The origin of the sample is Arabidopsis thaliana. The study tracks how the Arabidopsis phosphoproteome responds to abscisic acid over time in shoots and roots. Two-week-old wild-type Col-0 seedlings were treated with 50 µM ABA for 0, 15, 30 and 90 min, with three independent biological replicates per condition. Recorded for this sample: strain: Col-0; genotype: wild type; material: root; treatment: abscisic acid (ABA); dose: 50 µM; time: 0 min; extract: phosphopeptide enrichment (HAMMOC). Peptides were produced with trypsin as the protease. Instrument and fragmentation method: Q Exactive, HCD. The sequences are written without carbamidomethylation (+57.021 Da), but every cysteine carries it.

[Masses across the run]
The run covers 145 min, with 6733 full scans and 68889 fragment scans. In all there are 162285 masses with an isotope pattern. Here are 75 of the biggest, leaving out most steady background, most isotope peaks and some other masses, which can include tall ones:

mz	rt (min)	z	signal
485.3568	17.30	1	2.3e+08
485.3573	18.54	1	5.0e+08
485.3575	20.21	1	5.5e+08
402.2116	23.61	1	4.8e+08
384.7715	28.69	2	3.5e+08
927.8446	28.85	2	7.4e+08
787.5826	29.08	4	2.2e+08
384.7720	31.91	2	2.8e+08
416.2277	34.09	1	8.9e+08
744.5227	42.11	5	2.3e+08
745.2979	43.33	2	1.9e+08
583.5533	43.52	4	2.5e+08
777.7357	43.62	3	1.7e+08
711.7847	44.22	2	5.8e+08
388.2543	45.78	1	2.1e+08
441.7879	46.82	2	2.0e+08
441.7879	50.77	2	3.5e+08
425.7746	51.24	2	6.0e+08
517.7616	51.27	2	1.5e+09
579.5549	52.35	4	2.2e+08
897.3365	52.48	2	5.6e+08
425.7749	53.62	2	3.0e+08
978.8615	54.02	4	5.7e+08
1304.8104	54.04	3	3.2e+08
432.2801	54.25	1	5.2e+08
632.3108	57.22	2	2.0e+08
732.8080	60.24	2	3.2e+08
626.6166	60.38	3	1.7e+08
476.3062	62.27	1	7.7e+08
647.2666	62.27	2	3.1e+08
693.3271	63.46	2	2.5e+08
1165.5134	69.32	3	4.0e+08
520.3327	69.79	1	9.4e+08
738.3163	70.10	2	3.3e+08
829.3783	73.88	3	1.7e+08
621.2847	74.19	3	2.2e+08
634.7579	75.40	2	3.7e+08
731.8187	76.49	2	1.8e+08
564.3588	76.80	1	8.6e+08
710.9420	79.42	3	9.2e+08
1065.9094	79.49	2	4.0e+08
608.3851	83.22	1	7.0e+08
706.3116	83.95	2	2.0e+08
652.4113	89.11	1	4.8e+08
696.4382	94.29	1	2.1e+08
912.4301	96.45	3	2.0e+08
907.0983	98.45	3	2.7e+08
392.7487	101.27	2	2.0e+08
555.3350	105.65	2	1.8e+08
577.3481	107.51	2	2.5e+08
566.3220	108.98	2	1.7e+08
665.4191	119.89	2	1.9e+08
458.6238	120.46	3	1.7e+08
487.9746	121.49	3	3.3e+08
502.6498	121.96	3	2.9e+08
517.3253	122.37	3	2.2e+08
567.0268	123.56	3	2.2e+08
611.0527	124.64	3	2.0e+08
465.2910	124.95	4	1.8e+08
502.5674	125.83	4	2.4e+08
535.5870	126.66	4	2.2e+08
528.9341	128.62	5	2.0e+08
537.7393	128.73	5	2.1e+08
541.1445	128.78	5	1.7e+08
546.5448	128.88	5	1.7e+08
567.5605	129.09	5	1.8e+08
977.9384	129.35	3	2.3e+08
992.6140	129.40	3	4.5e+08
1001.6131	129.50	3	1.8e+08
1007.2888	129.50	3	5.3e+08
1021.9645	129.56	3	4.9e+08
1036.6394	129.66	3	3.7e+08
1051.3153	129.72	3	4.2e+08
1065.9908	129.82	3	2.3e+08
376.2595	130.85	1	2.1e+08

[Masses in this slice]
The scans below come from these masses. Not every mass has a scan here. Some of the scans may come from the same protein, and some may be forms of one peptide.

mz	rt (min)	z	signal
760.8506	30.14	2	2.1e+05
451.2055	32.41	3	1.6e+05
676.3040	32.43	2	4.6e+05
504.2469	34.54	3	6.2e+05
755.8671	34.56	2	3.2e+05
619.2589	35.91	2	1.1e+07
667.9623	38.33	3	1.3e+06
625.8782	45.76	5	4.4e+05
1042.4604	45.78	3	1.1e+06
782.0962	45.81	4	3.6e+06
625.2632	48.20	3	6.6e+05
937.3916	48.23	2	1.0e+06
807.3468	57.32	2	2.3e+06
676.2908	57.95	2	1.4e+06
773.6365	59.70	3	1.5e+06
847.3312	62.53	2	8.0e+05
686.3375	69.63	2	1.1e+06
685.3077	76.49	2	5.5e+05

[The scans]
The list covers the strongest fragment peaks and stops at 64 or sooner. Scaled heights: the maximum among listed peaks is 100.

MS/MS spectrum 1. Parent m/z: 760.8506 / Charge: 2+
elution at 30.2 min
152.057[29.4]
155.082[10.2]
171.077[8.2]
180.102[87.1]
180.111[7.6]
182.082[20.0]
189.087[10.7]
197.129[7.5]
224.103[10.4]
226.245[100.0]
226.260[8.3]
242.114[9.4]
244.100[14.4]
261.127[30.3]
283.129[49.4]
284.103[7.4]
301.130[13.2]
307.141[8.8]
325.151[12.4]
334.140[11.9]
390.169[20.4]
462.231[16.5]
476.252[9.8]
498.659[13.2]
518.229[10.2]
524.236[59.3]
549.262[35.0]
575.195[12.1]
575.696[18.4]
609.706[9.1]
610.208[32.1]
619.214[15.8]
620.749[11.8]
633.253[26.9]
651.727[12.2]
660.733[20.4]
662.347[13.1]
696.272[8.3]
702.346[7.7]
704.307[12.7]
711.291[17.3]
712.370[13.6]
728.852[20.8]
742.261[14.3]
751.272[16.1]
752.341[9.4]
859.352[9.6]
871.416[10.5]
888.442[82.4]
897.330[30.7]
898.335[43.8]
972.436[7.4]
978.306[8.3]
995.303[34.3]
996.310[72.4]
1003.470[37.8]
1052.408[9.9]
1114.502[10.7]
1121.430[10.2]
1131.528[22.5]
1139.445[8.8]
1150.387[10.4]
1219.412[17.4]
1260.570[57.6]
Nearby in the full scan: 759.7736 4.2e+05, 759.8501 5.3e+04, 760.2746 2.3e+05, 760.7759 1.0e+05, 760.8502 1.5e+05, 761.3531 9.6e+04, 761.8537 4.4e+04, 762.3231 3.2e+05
Top candidate: LM[+15.9949]EQDPELSSNNK, 0.50 / IM[+15.9949]EQDPELSSNNK, 0.50
Mass alone cannot separate the I and L versions.
From: ATP-dependent DNA helicase 2 subunit KU80 (KU80, Q9FQ09)
Annotation (first sequence):
ion	m/z
y4	462.231
y5	549.262
y6	662.347
y8	888.442
y9	1003.470
y10	1131.528
y11	1260.570
y12^2	704.307
b2	261.127
b3	390.169
b4	518.229
b5	633.253
b7	859.352
b8	972.436
y8-NH3	871.416
y10-NH3	1114.502
b2-CH4SO	197.129
parent-CH4SO^2	728.852
parent-NH3^2	752.341

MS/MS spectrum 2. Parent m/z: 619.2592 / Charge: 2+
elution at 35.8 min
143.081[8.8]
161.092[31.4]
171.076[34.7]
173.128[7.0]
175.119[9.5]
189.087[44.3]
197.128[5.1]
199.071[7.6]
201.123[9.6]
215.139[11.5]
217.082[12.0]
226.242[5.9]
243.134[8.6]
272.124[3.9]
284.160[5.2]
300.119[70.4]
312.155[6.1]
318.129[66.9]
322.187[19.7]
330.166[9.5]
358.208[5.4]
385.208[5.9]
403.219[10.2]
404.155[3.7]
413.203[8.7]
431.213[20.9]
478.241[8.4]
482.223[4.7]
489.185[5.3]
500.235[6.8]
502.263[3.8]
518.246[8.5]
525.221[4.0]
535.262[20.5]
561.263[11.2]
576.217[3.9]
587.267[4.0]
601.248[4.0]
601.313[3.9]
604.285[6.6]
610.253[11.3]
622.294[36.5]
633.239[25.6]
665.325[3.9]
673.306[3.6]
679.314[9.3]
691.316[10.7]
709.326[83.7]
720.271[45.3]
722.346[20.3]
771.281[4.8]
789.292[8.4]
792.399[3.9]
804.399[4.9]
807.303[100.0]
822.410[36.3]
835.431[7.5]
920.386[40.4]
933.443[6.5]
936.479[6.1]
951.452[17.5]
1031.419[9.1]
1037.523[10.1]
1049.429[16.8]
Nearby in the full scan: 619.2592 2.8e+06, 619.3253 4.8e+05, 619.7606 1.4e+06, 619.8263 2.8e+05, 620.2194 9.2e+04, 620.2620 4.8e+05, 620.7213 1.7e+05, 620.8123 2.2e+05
Top candidate: TSELSSGSS[+79.9663]FR, 0.95 / TSELSSGS[+79.9663]SFR, 0.05
Localization is not certain.
From: ABC transporter B family member 11 (ABCB11, Q9FWX7)
Annotation (first sequence):
ion	m/z
y1	175.119
y2	322.187
y3	489.185
y4	576.217
y5	633.239
y6	720.271
y7	807.303
y7^2	404.155
y8	920.386
y9	1049.429
y9^2	525.221
b2	189.087
b3	318.129
b4	431.213
b5	518.246
y4-H3PO4	478.241
y5-H3PO4	535.262
y6-H3PO4	622.294
y7-H3PO4	709.326
y7-H2O	789.292
y8-H3PO4	822.410
y9-H3PO4	951.452
y9-H2O	1031.419
b2-H2O	171.076
b3-H2O	300.119
b4-H2O	413.203
b5-H2O	500.235
b6-H2O	587.267
a2	161.092
parent-H2O^2	610.253
int(SE-H2O)	199.071
int(EL-CO)	215.139
int(SE)	217.082
int(EL)	243.134
int(SEL-H2O)	312.155
int(SEL)	330.166
Probably co-isolated: VTTTIGYGSPNK, 2+, precursor 619.33. Ions: b2 201.123, y3 358.208, b4 403.219, y5 502.263, y6 665.325, y7 722.346, y8 835.431, y9 936.479, y10 1037.523

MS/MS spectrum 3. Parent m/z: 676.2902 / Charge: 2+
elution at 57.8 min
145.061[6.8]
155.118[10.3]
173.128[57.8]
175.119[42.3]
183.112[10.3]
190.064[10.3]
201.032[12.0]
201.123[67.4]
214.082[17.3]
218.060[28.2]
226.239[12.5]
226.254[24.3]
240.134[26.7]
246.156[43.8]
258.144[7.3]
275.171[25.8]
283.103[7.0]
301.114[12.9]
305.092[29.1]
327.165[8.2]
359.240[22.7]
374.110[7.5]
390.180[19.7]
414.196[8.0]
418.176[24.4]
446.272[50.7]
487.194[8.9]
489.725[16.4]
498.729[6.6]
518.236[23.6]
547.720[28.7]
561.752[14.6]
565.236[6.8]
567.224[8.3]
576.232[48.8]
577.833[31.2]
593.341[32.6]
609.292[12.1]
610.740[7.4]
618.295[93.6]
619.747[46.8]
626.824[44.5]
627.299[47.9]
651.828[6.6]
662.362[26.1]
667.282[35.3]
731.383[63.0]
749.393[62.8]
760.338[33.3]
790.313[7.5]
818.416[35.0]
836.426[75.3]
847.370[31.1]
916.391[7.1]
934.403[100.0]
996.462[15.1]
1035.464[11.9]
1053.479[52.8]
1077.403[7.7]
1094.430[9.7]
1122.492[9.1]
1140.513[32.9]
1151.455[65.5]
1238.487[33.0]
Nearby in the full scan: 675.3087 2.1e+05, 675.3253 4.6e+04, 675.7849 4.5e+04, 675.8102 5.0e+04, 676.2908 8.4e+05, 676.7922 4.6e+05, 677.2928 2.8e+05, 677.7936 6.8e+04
Top candidate: LSGCSSS[+79.9663]FSLAR, 0.99
From: Protein kinase superfamily protein (At3g58690, F4J5Y7)
Annotation:
ion	m/z
y1	175.119
y2	246.156
y3	359.240
y4	446.272
y5	593.341
y6	760.338
y7	847.370
y8	934.403
y9	1094.430
y9^2	547.720
y10	1151.455
y10^2	576.232
y11	1238.487
y11^2	619.747
b2	201.123
b3	258.144
b4	418.176
y6-H3PO4	662.362
y7-H3PO4	749.393
y8-H3PO4	836.426
y8-H2O	916.391
y9-H3PO4	996.462
y9-NH3	1077.403
y9-H3PO4^2	498.729
y10-H3PO4	1053.479
y10-H2O^2	567.224
y11-H3PO4	1140.513
y11-H2O^2	610.740
b2-H2O	183.112
b3-H2O	240.134
b5-H2O	487.194
a2	173.128
a4	390.180
parent-H3PO4^2	627.299
parent-H2O^2	667.282
int(SG)	145.061
int(GC-CO)	190.064
int(GC)	218.060
int(SGC)	305.092

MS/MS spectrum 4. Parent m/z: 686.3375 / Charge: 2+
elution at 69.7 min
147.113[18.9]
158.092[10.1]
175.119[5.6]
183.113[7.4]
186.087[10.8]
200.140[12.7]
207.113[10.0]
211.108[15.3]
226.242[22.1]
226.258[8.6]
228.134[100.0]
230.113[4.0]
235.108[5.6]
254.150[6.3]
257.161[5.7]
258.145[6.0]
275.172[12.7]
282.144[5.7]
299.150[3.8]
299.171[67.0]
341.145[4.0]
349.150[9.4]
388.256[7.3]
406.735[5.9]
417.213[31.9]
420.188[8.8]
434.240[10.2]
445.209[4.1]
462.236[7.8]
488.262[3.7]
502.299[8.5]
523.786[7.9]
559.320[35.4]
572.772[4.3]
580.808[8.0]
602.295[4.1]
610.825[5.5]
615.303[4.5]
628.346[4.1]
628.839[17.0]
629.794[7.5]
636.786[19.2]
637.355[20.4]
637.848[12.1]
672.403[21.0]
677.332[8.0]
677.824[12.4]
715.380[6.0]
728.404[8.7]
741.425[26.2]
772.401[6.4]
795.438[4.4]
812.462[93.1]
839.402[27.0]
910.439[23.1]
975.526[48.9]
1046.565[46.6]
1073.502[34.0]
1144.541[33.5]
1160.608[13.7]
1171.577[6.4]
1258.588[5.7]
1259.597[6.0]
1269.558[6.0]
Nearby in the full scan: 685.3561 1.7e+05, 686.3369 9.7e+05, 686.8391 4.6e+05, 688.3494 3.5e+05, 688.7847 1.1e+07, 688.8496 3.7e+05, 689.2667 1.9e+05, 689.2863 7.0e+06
Top candidate: INAYAS[+79.9663]LGNLQK, 0.99
From: Pentatricopeptide repeat-containing protein At1g26460, mitochondrial (At1g26460, Q9FZD1)
Annotation:
ion	m/z
y1	147.113
y2	275.172
y3	388.256
y4	502.299
y5	559.320
y6	672.403
y7	839.402
y8	910.439
y9	1073.502
y10	1144.541
y10^2	572.772
y11	1258.588
y11^2	629.794
b2	228.134
b3	299.171
b4	462.236
y2-H2O	257.161
y2-NH3	258.145
y7-H3PO4	741.425
y8-H3PO4	812.462
y8-H3PO4^2	406.735
y9-H3PO4	975.526
y9-H3PO4^2	488.262
y10-H3PO4	1046.565
y10-H3PO4^2	523.786
y11-H3PO4	1160.608
y11-H3PO4^2	580.808
b2-NH3	211.108
b3-NH3	282.144
b4-NH3	445.209
b6-H3PO4	602.295
b7-H3PO4	715.380
b8-H3PO4	772.401
a2	200.140
a4	434.240
parent-H2O^2	677.332
parent-NH3^2	677.824
int(NA-CO)	158.092
int(NA)	186.087
int(AY-CO)	207.113
int(AY)	235.108
int(NAY)	349.150
int(NAYA)	420.188
y11+i	1259.597

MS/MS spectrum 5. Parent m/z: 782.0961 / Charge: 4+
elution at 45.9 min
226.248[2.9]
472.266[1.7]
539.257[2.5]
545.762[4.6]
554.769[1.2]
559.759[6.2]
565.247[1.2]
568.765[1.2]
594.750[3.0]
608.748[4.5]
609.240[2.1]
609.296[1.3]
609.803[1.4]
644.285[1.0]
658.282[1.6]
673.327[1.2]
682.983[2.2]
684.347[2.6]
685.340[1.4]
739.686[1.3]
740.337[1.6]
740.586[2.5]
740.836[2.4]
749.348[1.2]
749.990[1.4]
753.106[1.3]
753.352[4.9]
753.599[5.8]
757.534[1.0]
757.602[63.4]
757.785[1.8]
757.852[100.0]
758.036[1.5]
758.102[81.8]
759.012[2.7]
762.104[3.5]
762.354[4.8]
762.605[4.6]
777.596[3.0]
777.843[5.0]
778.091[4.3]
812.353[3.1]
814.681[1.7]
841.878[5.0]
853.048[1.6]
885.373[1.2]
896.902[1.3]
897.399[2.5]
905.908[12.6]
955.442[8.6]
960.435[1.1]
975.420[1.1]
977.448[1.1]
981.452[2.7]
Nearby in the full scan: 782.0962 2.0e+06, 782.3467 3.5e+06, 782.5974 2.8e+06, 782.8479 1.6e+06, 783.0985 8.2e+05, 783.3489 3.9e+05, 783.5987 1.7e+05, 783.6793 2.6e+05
Top candidate: PAFRPDS[+79.9663]GGGGHVQGERPNPGYGSESGYGR, 0.90
Annotation:
ion	m/z
y5	539.257
y8	812.353
y9	975.420
y11^2	565.247
y16^2	841.878
y17^2	905.908
y18^2	955.442
y19^3	682.983
y23^3	759.012
y24^3	814.681
y26^3	885.373
b4	472.266
b6	684.347
b12^2	608.748
b13^2	658.282
y14-NH3^2	740.337
y17-H2O^2	896.902
y17-NH3^2	897.399
b11-H3PO4	981.452
b12-H3PO4^2	559.759
b13-H3PO4^2	609.296
b14-H3PO4^2	673.327
parent-H3PO4^4	757.602
parent-H2O^4	777.596
parent-NH3^4	777.843
b13-H3PO4^2+i	609.803
y14-NH3^2+i	740.836
parent-H3PO4^4+i	757.852
parent-H3PO4^4+2i	758.102
parent-NH3^4+i	778.091

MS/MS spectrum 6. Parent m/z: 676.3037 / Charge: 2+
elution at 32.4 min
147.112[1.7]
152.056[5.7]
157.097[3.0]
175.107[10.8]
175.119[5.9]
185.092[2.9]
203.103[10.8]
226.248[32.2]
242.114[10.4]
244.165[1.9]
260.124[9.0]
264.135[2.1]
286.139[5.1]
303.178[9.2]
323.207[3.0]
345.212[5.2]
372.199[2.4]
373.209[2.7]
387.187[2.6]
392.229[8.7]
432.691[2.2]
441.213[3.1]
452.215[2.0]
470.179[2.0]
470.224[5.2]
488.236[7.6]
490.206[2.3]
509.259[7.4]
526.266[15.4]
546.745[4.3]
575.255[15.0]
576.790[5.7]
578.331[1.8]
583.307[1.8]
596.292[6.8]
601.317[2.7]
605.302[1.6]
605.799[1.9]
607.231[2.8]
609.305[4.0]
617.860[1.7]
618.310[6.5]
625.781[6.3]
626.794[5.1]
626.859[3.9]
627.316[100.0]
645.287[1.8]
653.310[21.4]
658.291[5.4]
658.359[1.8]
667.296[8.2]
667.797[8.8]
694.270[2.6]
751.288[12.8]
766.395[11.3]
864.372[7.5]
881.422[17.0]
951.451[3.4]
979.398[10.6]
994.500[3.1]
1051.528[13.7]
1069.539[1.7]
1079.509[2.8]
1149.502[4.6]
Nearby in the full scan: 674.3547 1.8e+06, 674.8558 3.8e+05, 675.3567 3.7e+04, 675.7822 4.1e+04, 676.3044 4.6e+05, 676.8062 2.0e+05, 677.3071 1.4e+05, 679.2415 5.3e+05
Top candidate: TTGLDLGSHS[+79.9663]QR, 0.99
From: ABC transporter B family member 11 (ABCB11, Q9FWX7)
Annotation:
ion	m/z
y1	175.119
y2	303.178
y3	470.179
y4	607.231
y5	694.270
y6	751.288
y7	864.372
y7^2	432.691
y8	979.398
y8^2	490.206
y9^2	546.745
y10	1149.502
y10^2	575.255
y11^2	625.781
b2	203.103
b3	260.124
b4	373.209
b5	488.236
b6	601.317
y3-H3PO4	372.199
y4-H3PO4	509.259
y5-H3PO4	596.292
y6-H3PO4	653.310
y7-H3PO4	766.395
y8-H3PO4	881.422
y8-H3PO4^2	441.213
y9-H3PO4	994.500
y10-H3PO4	1051.528
y10-H3PO4^2	526.266
y11-H3PO4^2	576.790
b2-H2O	185.092
b3-H2O	242.114
b5-H2O	470.224
b6-H2O	583.307
b10-H3PO4	951.451
b11-H3PO4	1079.509
a2	175.107
a4	345.212
parent-H3PO4^2	627.316
parent-H2O^2	667.296
parent-NH3^2	667.797
int(GLD)	286.139
int(TGLD)	387.187

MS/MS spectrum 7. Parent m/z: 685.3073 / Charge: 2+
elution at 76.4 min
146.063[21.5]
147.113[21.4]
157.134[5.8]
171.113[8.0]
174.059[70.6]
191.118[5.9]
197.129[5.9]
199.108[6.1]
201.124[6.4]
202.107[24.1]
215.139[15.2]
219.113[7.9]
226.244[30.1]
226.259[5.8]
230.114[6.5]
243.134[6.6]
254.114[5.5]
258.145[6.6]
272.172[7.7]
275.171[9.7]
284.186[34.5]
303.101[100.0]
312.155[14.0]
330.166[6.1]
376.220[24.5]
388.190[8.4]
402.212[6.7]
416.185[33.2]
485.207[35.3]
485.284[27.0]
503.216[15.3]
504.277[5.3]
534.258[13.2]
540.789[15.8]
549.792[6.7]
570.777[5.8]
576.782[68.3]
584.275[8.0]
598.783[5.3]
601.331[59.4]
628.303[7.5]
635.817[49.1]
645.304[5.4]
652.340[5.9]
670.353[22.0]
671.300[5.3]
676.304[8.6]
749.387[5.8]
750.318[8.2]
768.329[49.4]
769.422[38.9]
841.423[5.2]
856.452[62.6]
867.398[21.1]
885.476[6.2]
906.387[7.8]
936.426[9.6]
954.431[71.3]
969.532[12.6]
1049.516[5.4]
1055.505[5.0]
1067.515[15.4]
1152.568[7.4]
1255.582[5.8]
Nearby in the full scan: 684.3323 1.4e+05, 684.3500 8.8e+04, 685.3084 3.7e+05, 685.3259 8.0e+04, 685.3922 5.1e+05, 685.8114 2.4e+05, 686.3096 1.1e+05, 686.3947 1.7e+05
Top candidate: [+42.0106]-MELSVS[+79.9663]PQTQK, 0.99
From: Ankyrin repeat family protein / regulator of chromosome condensation (RCC1) family protein (At3g03790, F4J2C4)
Annotation:
ion	m/z
y1	147.113
y2	275.171
y3	376.220
y4	504.277
y5	601.331
y6	768.329
y7	867.398
y8	954.431
y9	1067.515
y9^2	534.258
y10^2	598.783
b1	174.059
b2	303.101
b3	416.185
b4	503.216
y2-NH3	258.145
y6-H3PO4	670.353
y6-H2O	750.318
y7-H3PO4	769.422
y8-H3PO4	856.452
y8-H2O	936.426
y9-H3PO4	969.532
y10-H3PO4^2	549.792
b4-H2O	485.207
b5-H2O	584.275
a1	146.063
a3	388.190
parent-H2O^2	676.304
int(LS)	201.124
int(EL-CO)	215.139
int(QT)	230.114
int(EL)	243.134
int(ELS-H2O)	312.155
int(ELS)	330.166

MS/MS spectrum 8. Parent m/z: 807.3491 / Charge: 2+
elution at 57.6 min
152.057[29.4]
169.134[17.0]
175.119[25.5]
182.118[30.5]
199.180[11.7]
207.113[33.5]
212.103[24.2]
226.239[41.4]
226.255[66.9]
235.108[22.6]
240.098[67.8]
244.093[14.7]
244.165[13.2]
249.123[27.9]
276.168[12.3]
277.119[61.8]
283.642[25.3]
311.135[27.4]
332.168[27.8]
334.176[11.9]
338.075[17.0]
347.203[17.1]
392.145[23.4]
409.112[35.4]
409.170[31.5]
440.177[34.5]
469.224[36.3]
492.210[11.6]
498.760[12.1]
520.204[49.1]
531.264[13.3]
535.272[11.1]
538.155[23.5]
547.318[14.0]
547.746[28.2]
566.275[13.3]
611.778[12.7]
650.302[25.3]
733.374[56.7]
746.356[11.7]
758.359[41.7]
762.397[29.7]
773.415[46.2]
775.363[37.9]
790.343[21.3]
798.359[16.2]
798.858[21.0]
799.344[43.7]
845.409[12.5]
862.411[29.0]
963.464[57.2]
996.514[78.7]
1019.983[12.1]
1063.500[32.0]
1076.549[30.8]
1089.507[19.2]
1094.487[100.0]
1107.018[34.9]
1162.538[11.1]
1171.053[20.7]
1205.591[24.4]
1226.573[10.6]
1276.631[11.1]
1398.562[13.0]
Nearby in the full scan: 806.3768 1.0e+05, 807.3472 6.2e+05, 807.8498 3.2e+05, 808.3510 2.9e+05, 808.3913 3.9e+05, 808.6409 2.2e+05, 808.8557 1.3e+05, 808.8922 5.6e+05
Top candidate: FEDQPGS[+79.9663]PESLATR, 0.99
From: Protein NPGR1 (NPGR1, Q9CB03)
Annotation:
ion	m/z
y1	175.119
y2	276.168
y3	347.203
y5	547.318
y7	773.415
y10	1094.487
y10^2	547.746
y11^2	611.778
b2	277.119
b3	392.145
b4	520.204
y10-H3PO4	996.514
y10-H3PO4^2	498.760
a2	249.123
a4	492.210
parent-H3PO4^2	758.359

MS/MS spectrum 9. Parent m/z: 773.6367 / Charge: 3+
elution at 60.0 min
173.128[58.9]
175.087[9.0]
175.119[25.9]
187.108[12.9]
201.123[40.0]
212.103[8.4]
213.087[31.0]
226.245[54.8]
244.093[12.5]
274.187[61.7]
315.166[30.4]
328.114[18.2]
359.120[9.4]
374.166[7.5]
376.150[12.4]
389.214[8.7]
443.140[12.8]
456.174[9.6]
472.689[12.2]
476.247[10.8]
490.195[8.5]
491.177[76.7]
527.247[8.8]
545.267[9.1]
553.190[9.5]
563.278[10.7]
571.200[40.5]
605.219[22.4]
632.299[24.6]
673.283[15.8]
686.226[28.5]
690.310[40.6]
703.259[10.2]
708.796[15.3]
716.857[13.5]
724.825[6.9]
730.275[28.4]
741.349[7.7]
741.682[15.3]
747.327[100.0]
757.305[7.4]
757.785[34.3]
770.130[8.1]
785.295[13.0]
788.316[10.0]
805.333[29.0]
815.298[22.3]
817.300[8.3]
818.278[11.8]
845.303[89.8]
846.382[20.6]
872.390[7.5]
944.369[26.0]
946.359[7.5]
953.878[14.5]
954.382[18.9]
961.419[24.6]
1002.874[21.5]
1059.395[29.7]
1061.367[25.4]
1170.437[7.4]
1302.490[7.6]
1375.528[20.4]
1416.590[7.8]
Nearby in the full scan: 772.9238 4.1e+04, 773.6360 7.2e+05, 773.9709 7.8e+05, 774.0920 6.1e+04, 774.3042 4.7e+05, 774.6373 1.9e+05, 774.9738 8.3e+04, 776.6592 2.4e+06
Top candidate: SLNPDYDPDDQDVDS[+79.9663]SSDVR, 0.80 / SLNPDYDPDDQDVDSS[+79.9663]SDVR, 0.15
Localization is not certain.
From: pyruvate dehydrogenase (acetyl-transferring) (AT9943_LOCUS8484, A0A7G2EFE5)
Annotation (first sequence):
ion	m/z
y1	175.119
y2	274.187
y3	389.214
y4	476.247
y5	563.278
y6	730.275
y7	845.303
y8	944.369
y8^2	472.689
y9	1059.395
y11	1302.490
y13^2	757.785
y14^2	815.298
y17^2	1002.874
b2	201.123
b3	315.166
b5	527.247
b6	690.310
b7	805.333
b12	1375.528
y5-H2O	545.267
y6-H3PO4	632.299
y7-H3PO4	747.327
y7-H3PO4^2	374.166
y9-H3PO4	961.419
y10-NH3	1170.437
y13-H3PO4	1416.590
y13-H3PO4^2	708.796
y17-H3PO4^2	953.878
b6-NH3	673.283
b7-NH3	788.316
a2	173.128
int(NP)	212.103
int(PD)	213.087
int(DQ)	244.093
int(DPD)	328.114
int(DDQ)	359.120
int(PDY)	376.150
int(DPDD)	443.140
int(PDDQ)	456.174
int(NPDY)	490.195
int(PDYD)	491.177
int(PDDQD)	571.200
int(PDYDPD)	703.259
y17-H3PO4^2+i	954.382

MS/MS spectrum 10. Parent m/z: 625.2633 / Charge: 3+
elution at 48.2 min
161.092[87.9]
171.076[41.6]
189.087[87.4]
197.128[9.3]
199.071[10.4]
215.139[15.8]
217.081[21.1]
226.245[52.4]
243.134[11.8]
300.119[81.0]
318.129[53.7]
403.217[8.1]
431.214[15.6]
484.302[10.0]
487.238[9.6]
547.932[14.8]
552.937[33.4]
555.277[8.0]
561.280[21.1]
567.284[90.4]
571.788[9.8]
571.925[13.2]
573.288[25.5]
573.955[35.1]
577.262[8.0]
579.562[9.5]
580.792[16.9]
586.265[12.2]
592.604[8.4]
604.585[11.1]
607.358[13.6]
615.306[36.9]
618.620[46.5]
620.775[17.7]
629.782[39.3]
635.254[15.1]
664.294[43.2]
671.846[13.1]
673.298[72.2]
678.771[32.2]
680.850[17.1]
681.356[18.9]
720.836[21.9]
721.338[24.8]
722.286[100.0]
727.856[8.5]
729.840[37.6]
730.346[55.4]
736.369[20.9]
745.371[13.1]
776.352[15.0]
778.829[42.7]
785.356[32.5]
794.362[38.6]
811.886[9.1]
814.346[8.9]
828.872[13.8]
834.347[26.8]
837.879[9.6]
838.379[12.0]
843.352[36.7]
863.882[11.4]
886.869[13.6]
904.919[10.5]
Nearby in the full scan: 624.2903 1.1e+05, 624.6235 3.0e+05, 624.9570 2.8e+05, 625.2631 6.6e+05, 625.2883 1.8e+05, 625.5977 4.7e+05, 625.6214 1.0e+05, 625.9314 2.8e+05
Top candidate: TSELSSGS[+79.9663]SFRNS[+79.9663]NLK, 0.40 / TSELSSGSS[+79.9663]FRNS[+79.9663]NLK, 0.25 / TSELSSGS[+79.9663]S[+79.9663]FRNSNLK, 0.20
Localization is not certain.
From: ABC transporter B family member 11 (ABCB11, Q9FWX7)
Annotation (first sequence):
ion	m/z
y10^2	635.254
y11^2	678.771
y12^2	722.286
y13^2	778.829
y14^2	843.352
y15^2	886.869
b2	189.087
b3	318.129
b4	431.214
y6-NH3	794.362
y10-H3PO4^2	586.265
y11-H3PO4^2	629.782
y12-H3PO4^2	673.298
y13-H3PO4^2	729.840
y14-H2O^2	834.347
y15-H3PO4^2	837.879
b2-H2O	171.076
b3-H2O	300.119
a2	161.092
a4	403.217
parent-H3PO4^3	592.604
int(SE-H2O)	199.071
int(EL-CO)	215.139
int(SE)	217.081
int(EL)	243.134
y13-H3PO4^2+i	730.346
y15-H3PO4^2+i	838.379

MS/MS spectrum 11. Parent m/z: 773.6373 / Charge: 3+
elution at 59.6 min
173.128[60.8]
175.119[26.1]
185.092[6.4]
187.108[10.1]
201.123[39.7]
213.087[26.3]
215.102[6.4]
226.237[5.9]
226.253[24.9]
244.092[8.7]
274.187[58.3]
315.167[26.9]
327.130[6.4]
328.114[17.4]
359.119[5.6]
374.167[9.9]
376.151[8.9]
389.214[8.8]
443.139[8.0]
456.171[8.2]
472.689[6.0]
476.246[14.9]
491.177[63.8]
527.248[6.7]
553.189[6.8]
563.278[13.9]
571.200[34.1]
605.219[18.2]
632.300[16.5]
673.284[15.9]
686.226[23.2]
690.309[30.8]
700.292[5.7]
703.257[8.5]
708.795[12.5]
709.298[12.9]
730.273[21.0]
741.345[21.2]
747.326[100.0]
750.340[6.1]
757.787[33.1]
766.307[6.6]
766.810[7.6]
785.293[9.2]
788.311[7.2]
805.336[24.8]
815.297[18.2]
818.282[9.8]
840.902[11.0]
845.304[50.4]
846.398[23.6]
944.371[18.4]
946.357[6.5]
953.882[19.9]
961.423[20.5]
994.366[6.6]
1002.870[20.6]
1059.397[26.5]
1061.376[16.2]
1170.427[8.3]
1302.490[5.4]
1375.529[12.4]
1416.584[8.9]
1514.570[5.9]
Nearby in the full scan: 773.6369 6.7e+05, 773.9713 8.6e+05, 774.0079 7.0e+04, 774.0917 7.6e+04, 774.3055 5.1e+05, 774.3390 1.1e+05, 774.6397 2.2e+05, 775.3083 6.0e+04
Top candidate: SLNPDYDPDDQDVDS[+79.9663]SSDVR, 0.95
From: pyruvate dehydrogenase (acetyl-transferring) (AT9943_LOCUS8484, A0A7G2EFE5)
Annotation:
ion	m/z
y1	175.119
y2	274.187
y3	389.214
y4	476.246
y5	563.278
y6	730.273
y7	845.304
y8	944.371
y8^2	472.689
y9	1059.397
y11	1302.490
y13	1514.570
y13^2	757.787
y14^2	815.297
y17^2	1002.870
b2	201.123
b3	315.167
b5	527.248
b6	690.309
b7	805.336
b12	1375.529
y6-H3PO4	632.300
y7-H3PO4	747.326
y7-H3PO4^2	374.167
y8-H3PO4	846.398
y9-H3PO4	961.423
y10-NH3	1170.427
y13-H3PO4	1416.584
y13-H3PO4^2	708.795
y14-H3PO4^2	766.307
y17-H3PO4^2	953.882
y17-NH3^2	994.366
b6-NH3	673.284
b7-NH3	788.311
a2	173.128
int(PD-CO)	185.092
int(DV-CO)	187.108
int(PD)	213.087
int(DV)	215.102
int(DQ)	244.092
int(NPD)	327.130
int(DPD)	328.114
int(DDQ)	359.119
int(PDY)	376.151
int(DPDD)	443.139
int(PDDQ)	456.171
int(PDYD)	491.177
int(PDDQD)	571.200
int(PDYDPD)	703.257
y13-H3PO4^2+i	709.298
y14-H3PO4^2+i	766.810

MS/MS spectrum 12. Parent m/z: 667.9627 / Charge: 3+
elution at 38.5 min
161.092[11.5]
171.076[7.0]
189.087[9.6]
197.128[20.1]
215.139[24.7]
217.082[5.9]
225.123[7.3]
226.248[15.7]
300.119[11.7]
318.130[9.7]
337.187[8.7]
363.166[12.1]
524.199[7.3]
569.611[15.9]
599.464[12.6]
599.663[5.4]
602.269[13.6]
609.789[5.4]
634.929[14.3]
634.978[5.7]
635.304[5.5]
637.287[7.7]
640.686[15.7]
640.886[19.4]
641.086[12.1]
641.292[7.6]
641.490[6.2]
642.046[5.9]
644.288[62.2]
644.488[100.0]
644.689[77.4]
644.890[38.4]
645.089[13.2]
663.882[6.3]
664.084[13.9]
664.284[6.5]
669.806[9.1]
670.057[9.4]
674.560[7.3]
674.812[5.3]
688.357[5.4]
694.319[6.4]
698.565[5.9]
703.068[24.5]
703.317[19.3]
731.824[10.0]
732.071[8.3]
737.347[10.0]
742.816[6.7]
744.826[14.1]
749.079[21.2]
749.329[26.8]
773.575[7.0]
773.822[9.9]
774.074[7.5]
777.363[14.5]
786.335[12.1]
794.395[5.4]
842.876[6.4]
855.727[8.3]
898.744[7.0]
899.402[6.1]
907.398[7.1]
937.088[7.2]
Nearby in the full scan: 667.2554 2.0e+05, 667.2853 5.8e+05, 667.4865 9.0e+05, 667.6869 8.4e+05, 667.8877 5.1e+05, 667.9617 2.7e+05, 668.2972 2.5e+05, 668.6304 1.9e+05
Top candidate: TSELSSGSS[+79.9663]FRNS[+79.9663]NLKK, 0.20 / TSELSS[+79.9663]GSSFRNS[+79.9663]NLKK, 0.15 / TSELSSGS[+79.9663]SFRNS[+79.9663]NLKK, 0.10 / TSELSS[+79.9663]GSS[+79.9663]FRNSNLKK, 0.10 / none of these, 0.45
Localization is not certain.
From: ABC transporter B family member 11 (ABCB11, Q9FWX7), if the peptide is right
Annotation (first sequence):
ion	m/z
y12^2	742.816
y13^2	786.335
y14^2	842.876
y15^2	907.398
b2	189.087
b3	318.130
b8	749.329
y13-H3PO4^2	737.347
b2-H2O	171.076
b3-H2O	300.119
b7-H2O	644.288
a2	161.092
parent-H3PO4^3	635.304

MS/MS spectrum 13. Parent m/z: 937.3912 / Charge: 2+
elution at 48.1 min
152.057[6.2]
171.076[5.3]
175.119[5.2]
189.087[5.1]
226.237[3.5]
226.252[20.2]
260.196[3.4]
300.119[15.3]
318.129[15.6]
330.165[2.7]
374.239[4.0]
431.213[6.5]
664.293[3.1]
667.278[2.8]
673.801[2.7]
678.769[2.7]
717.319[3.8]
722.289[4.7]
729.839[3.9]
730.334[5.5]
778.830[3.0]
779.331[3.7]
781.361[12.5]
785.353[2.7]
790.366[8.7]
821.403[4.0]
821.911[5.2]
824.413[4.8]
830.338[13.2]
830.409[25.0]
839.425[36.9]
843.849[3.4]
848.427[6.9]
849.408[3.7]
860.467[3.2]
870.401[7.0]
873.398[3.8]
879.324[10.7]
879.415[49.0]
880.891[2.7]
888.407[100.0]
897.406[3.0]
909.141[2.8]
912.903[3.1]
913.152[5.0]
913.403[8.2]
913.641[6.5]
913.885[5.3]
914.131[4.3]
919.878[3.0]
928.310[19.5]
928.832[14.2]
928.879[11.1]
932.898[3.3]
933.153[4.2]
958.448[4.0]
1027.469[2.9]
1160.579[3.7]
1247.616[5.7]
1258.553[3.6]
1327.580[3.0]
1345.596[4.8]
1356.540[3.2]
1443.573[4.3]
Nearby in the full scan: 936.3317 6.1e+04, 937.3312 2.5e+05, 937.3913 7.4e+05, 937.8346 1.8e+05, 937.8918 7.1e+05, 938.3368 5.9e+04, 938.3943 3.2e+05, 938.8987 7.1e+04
Against scan 2, this peptide measures about 636.26 Da heavier. Shared peaks include that scan's b2, b3 and b4. Shifted by that mass, divided by the ion's charge: scan 2's y2 to 958.448 (y7 here), y6 to 1356.540 (y11 here), y7 to 1443.573 (y12 here), y7^2 to 722.289 (y12^2 here).
Top candidate: TSELSSGSS[+79.9663]FRNS[+79.9663]NLK, 0.70 / TSELSS[+79.9663]GSSFRNS[+79.9663]NLK, 0.15 / TSELSSGS[+79.9663]SFRNS[+79.9663]NLK, 0.15
Localization is not certain.
From: ABC transporter B family member 11 (ABCB11, Q9FWX7)
Annotation (first sequence):
ion	m/z
y2	260.196
y3	374.239
y7	958.448
y11	1356.540
y11^2	678.769
y12	1443.573
y12^2	722.289
y13^2	778.830
b2	189.087
b3	318.129
b4	431.213
b12^2	667.278
y7-H3PO4	860.467
y8-H3PO4	1027.469
y11-H3PO4	1258.553
y12-H3PO4	1345.596
y13-H3PO4^2	729.839
b2-H2O	171.076
b3-H2O	300.119
parent-H3PO4^2	888.407
parent-NH3^2	928.879
int(SEL)	330.165
y13-H3PO4^2+i	730.334
y13^2+i	779.331

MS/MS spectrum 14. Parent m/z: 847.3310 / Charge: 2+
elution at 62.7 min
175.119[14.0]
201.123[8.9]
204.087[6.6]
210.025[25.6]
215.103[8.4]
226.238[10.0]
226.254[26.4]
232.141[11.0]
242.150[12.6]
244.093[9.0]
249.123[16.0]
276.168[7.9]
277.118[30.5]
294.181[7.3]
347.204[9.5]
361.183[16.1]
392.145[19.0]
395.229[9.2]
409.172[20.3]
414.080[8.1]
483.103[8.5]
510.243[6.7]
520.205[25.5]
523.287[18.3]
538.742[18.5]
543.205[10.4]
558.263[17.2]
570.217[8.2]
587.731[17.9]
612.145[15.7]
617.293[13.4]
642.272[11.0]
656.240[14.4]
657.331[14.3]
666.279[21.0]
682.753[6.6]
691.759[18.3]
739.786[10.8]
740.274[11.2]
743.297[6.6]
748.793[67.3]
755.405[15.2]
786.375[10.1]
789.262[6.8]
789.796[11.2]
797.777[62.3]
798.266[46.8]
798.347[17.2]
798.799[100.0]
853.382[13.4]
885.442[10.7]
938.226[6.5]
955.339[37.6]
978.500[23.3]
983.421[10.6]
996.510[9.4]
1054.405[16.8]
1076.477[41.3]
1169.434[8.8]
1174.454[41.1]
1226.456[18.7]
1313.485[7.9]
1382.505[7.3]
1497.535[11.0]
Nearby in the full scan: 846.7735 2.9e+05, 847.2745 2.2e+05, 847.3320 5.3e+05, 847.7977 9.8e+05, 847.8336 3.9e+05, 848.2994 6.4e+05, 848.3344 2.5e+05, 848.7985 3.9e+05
Relative to scan 8, the neutral mass is about 79.96 Da heavier. The peaks in common include scan 8's b2, b3, b4, y1, y2 and y3. Shifted by that mass, divided by the ion's charge: scan 8's y7 to 853.382, y10 to 1174.454, y10^2 to 587.731.
Top candidate: FEDQPGS[+79.9663]PES[+79.9663]LATR, 0.99
From: Protein NPGR1 (NPGR1, Q9CB03)
Annotation:
ion	m/z
y1	175.119
y2	276.168
y3	347.204
y7	853.382
y10	1174.454
y10^2	587.731
b2	277.118
b3	392.145
b4	520.205
y7-H3PO4	755.405
y10-H3PO4	1076.477
y10-H3PO4^2	538.742
b7-H3PO4	743.297
a2	249.123
parent-H3PO4^2	798.347

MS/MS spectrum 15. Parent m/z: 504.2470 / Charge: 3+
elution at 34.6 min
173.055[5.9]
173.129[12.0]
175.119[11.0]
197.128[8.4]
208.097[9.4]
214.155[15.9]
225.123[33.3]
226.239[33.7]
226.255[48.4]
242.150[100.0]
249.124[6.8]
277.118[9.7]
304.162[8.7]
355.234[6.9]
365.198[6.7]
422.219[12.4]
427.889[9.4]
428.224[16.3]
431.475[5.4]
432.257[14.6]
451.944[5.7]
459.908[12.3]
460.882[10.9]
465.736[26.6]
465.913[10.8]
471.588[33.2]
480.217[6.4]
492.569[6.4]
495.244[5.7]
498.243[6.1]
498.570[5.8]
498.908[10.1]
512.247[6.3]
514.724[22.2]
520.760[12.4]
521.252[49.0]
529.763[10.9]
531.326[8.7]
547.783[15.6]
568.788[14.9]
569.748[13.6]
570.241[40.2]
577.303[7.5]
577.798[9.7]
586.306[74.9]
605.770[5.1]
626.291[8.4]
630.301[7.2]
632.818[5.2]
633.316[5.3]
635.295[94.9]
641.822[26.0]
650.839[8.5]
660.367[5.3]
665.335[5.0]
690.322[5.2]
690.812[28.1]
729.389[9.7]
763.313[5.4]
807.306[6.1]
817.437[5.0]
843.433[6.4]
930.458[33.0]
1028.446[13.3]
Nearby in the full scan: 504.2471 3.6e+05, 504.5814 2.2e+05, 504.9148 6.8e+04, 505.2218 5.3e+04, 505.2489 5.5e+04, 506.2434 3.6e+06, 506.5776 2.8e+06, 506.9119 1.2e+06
Top candidate: LQLQSNS[+79.9663]EVKER, 0.99
From: Protein NTM1-like 9 (NTL9, F4JN35)
Annotation:
ion	m/z
y1	175.119
y2	304.162
y3	432.257
y4	531.326
y5	660.367
y8	1028.446
y8^2	514.724
y10^2	635.295
b2	242.150
b3	355.234
y6-H3PO4	729.389
y6-H3PO4^2	365.198
y7-H3PO4	843.433
y7-H3PO4^2	422.219
y8-H3PO4	930.458
y8-H3PO4^2	465.736
y9-H3PO4^2	529.763
y9-H2O^2	569.748
y9-NH3^2	570.241
y10-H3PO4^2	586.306
y10-H2O^2	626.291
y11-H2O^2	690.322
y11-NH3^2	690.812
b2-NH3	225.123
a2	214.155
parent-H3PO4^3	471.588
parent-H2O^3	498.243
parent-NH3^3	498.570
parent-NH3^3+i	498.908

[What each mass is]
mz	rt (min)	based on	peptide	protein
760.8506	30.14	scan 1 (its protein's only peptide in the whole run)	LM[+15.9949]EQDPELSSNNK (I or L uncertain)	KU80 (rests on one peptide)
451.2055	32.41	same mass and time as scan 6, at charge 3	TTGLDLGSHS[+79.9663]QR	ABCB11
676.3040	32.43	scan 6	TTGLDLGSHS[+79.9663]QR	ABCB11
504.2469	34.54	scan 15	LQLQSNS[+79.9663]EVKER	NTL9
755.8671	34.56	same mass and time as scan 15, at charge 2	LQLQSNS[+79.9663]EVKER	NTL9
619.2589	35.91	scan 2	TSELSSGSS[+79.9663]FR (site uncertain)	ABCB11
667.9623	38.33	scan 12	TSELSSGSS[+79.9663]FRNS[+79.9663]NLKK (only a guess)	ABCB11, if the peptide is right
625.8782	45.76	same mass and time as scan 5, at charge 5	PAFRPDS[+79.9663]GGGGHVQGERPNPGYGSESGYGR	-
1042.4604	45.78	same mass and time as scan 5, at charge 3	PAFRPDS[+79.9663]GGGGHVQGERPNPGYGSESGYGR	-
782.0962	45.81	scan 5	PAFRPDS[+79.9663]GGGGHVQGERPNPGYGSESGYGR	-
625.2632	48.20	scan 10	TSELSSGS[+79.9663]SFRNS[+79.9663]NLK (site uncertain)	ABCB11
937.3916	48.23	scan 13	TSELSSGSS[+79.9663]FRNS[+79.9663]NLK (site uncertain)	ABCB11
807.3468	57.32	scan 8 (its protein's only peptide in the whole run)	FEDQPGS[+79.9663]PESLATR	NPGR1 (rests on one peptide)
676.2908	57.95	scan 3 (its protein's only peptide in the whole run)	LSGCSSS[+79.9663]FSLAR	Protein kinase superfamily protein (F4J5Y7) (rests on one peptide)
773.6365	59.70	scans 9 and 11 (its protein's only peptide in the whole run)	SLNPDYDPDDQDVDS[+79.9663]SSDVR	pyruvate dehydrogenase (acetyl-transferring) (A0A7G2EFE5) (rests on one peptide)
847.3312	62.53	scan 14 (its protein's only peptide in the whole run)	FEDQPGS[+79.9663]PES[+79.9663]LATR	NPGR1 (rests on one peptide)
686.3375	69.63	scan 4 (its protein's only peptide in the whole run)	INAYAS[+79.9663]LGNLQK	At1g26460 (rests on one peptide)
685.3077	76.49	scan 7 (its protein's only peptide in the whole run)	[+42.0106]-MELSVS[+79.9663]PQTQK	Ankyrin repeat family protein / regulator of chromosome condensation (RCC1) family protein (F4J2C4) (rests on one peptide)

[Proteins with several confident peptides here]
- Scans 2, 6, 10 and 13: 3 peptides of ABC transporter B family member 11 (ABCB11, Q9FWX7). These scans cover residues 627-642 and 666-677 of its 1278 residues. Scan 12 may belong here too.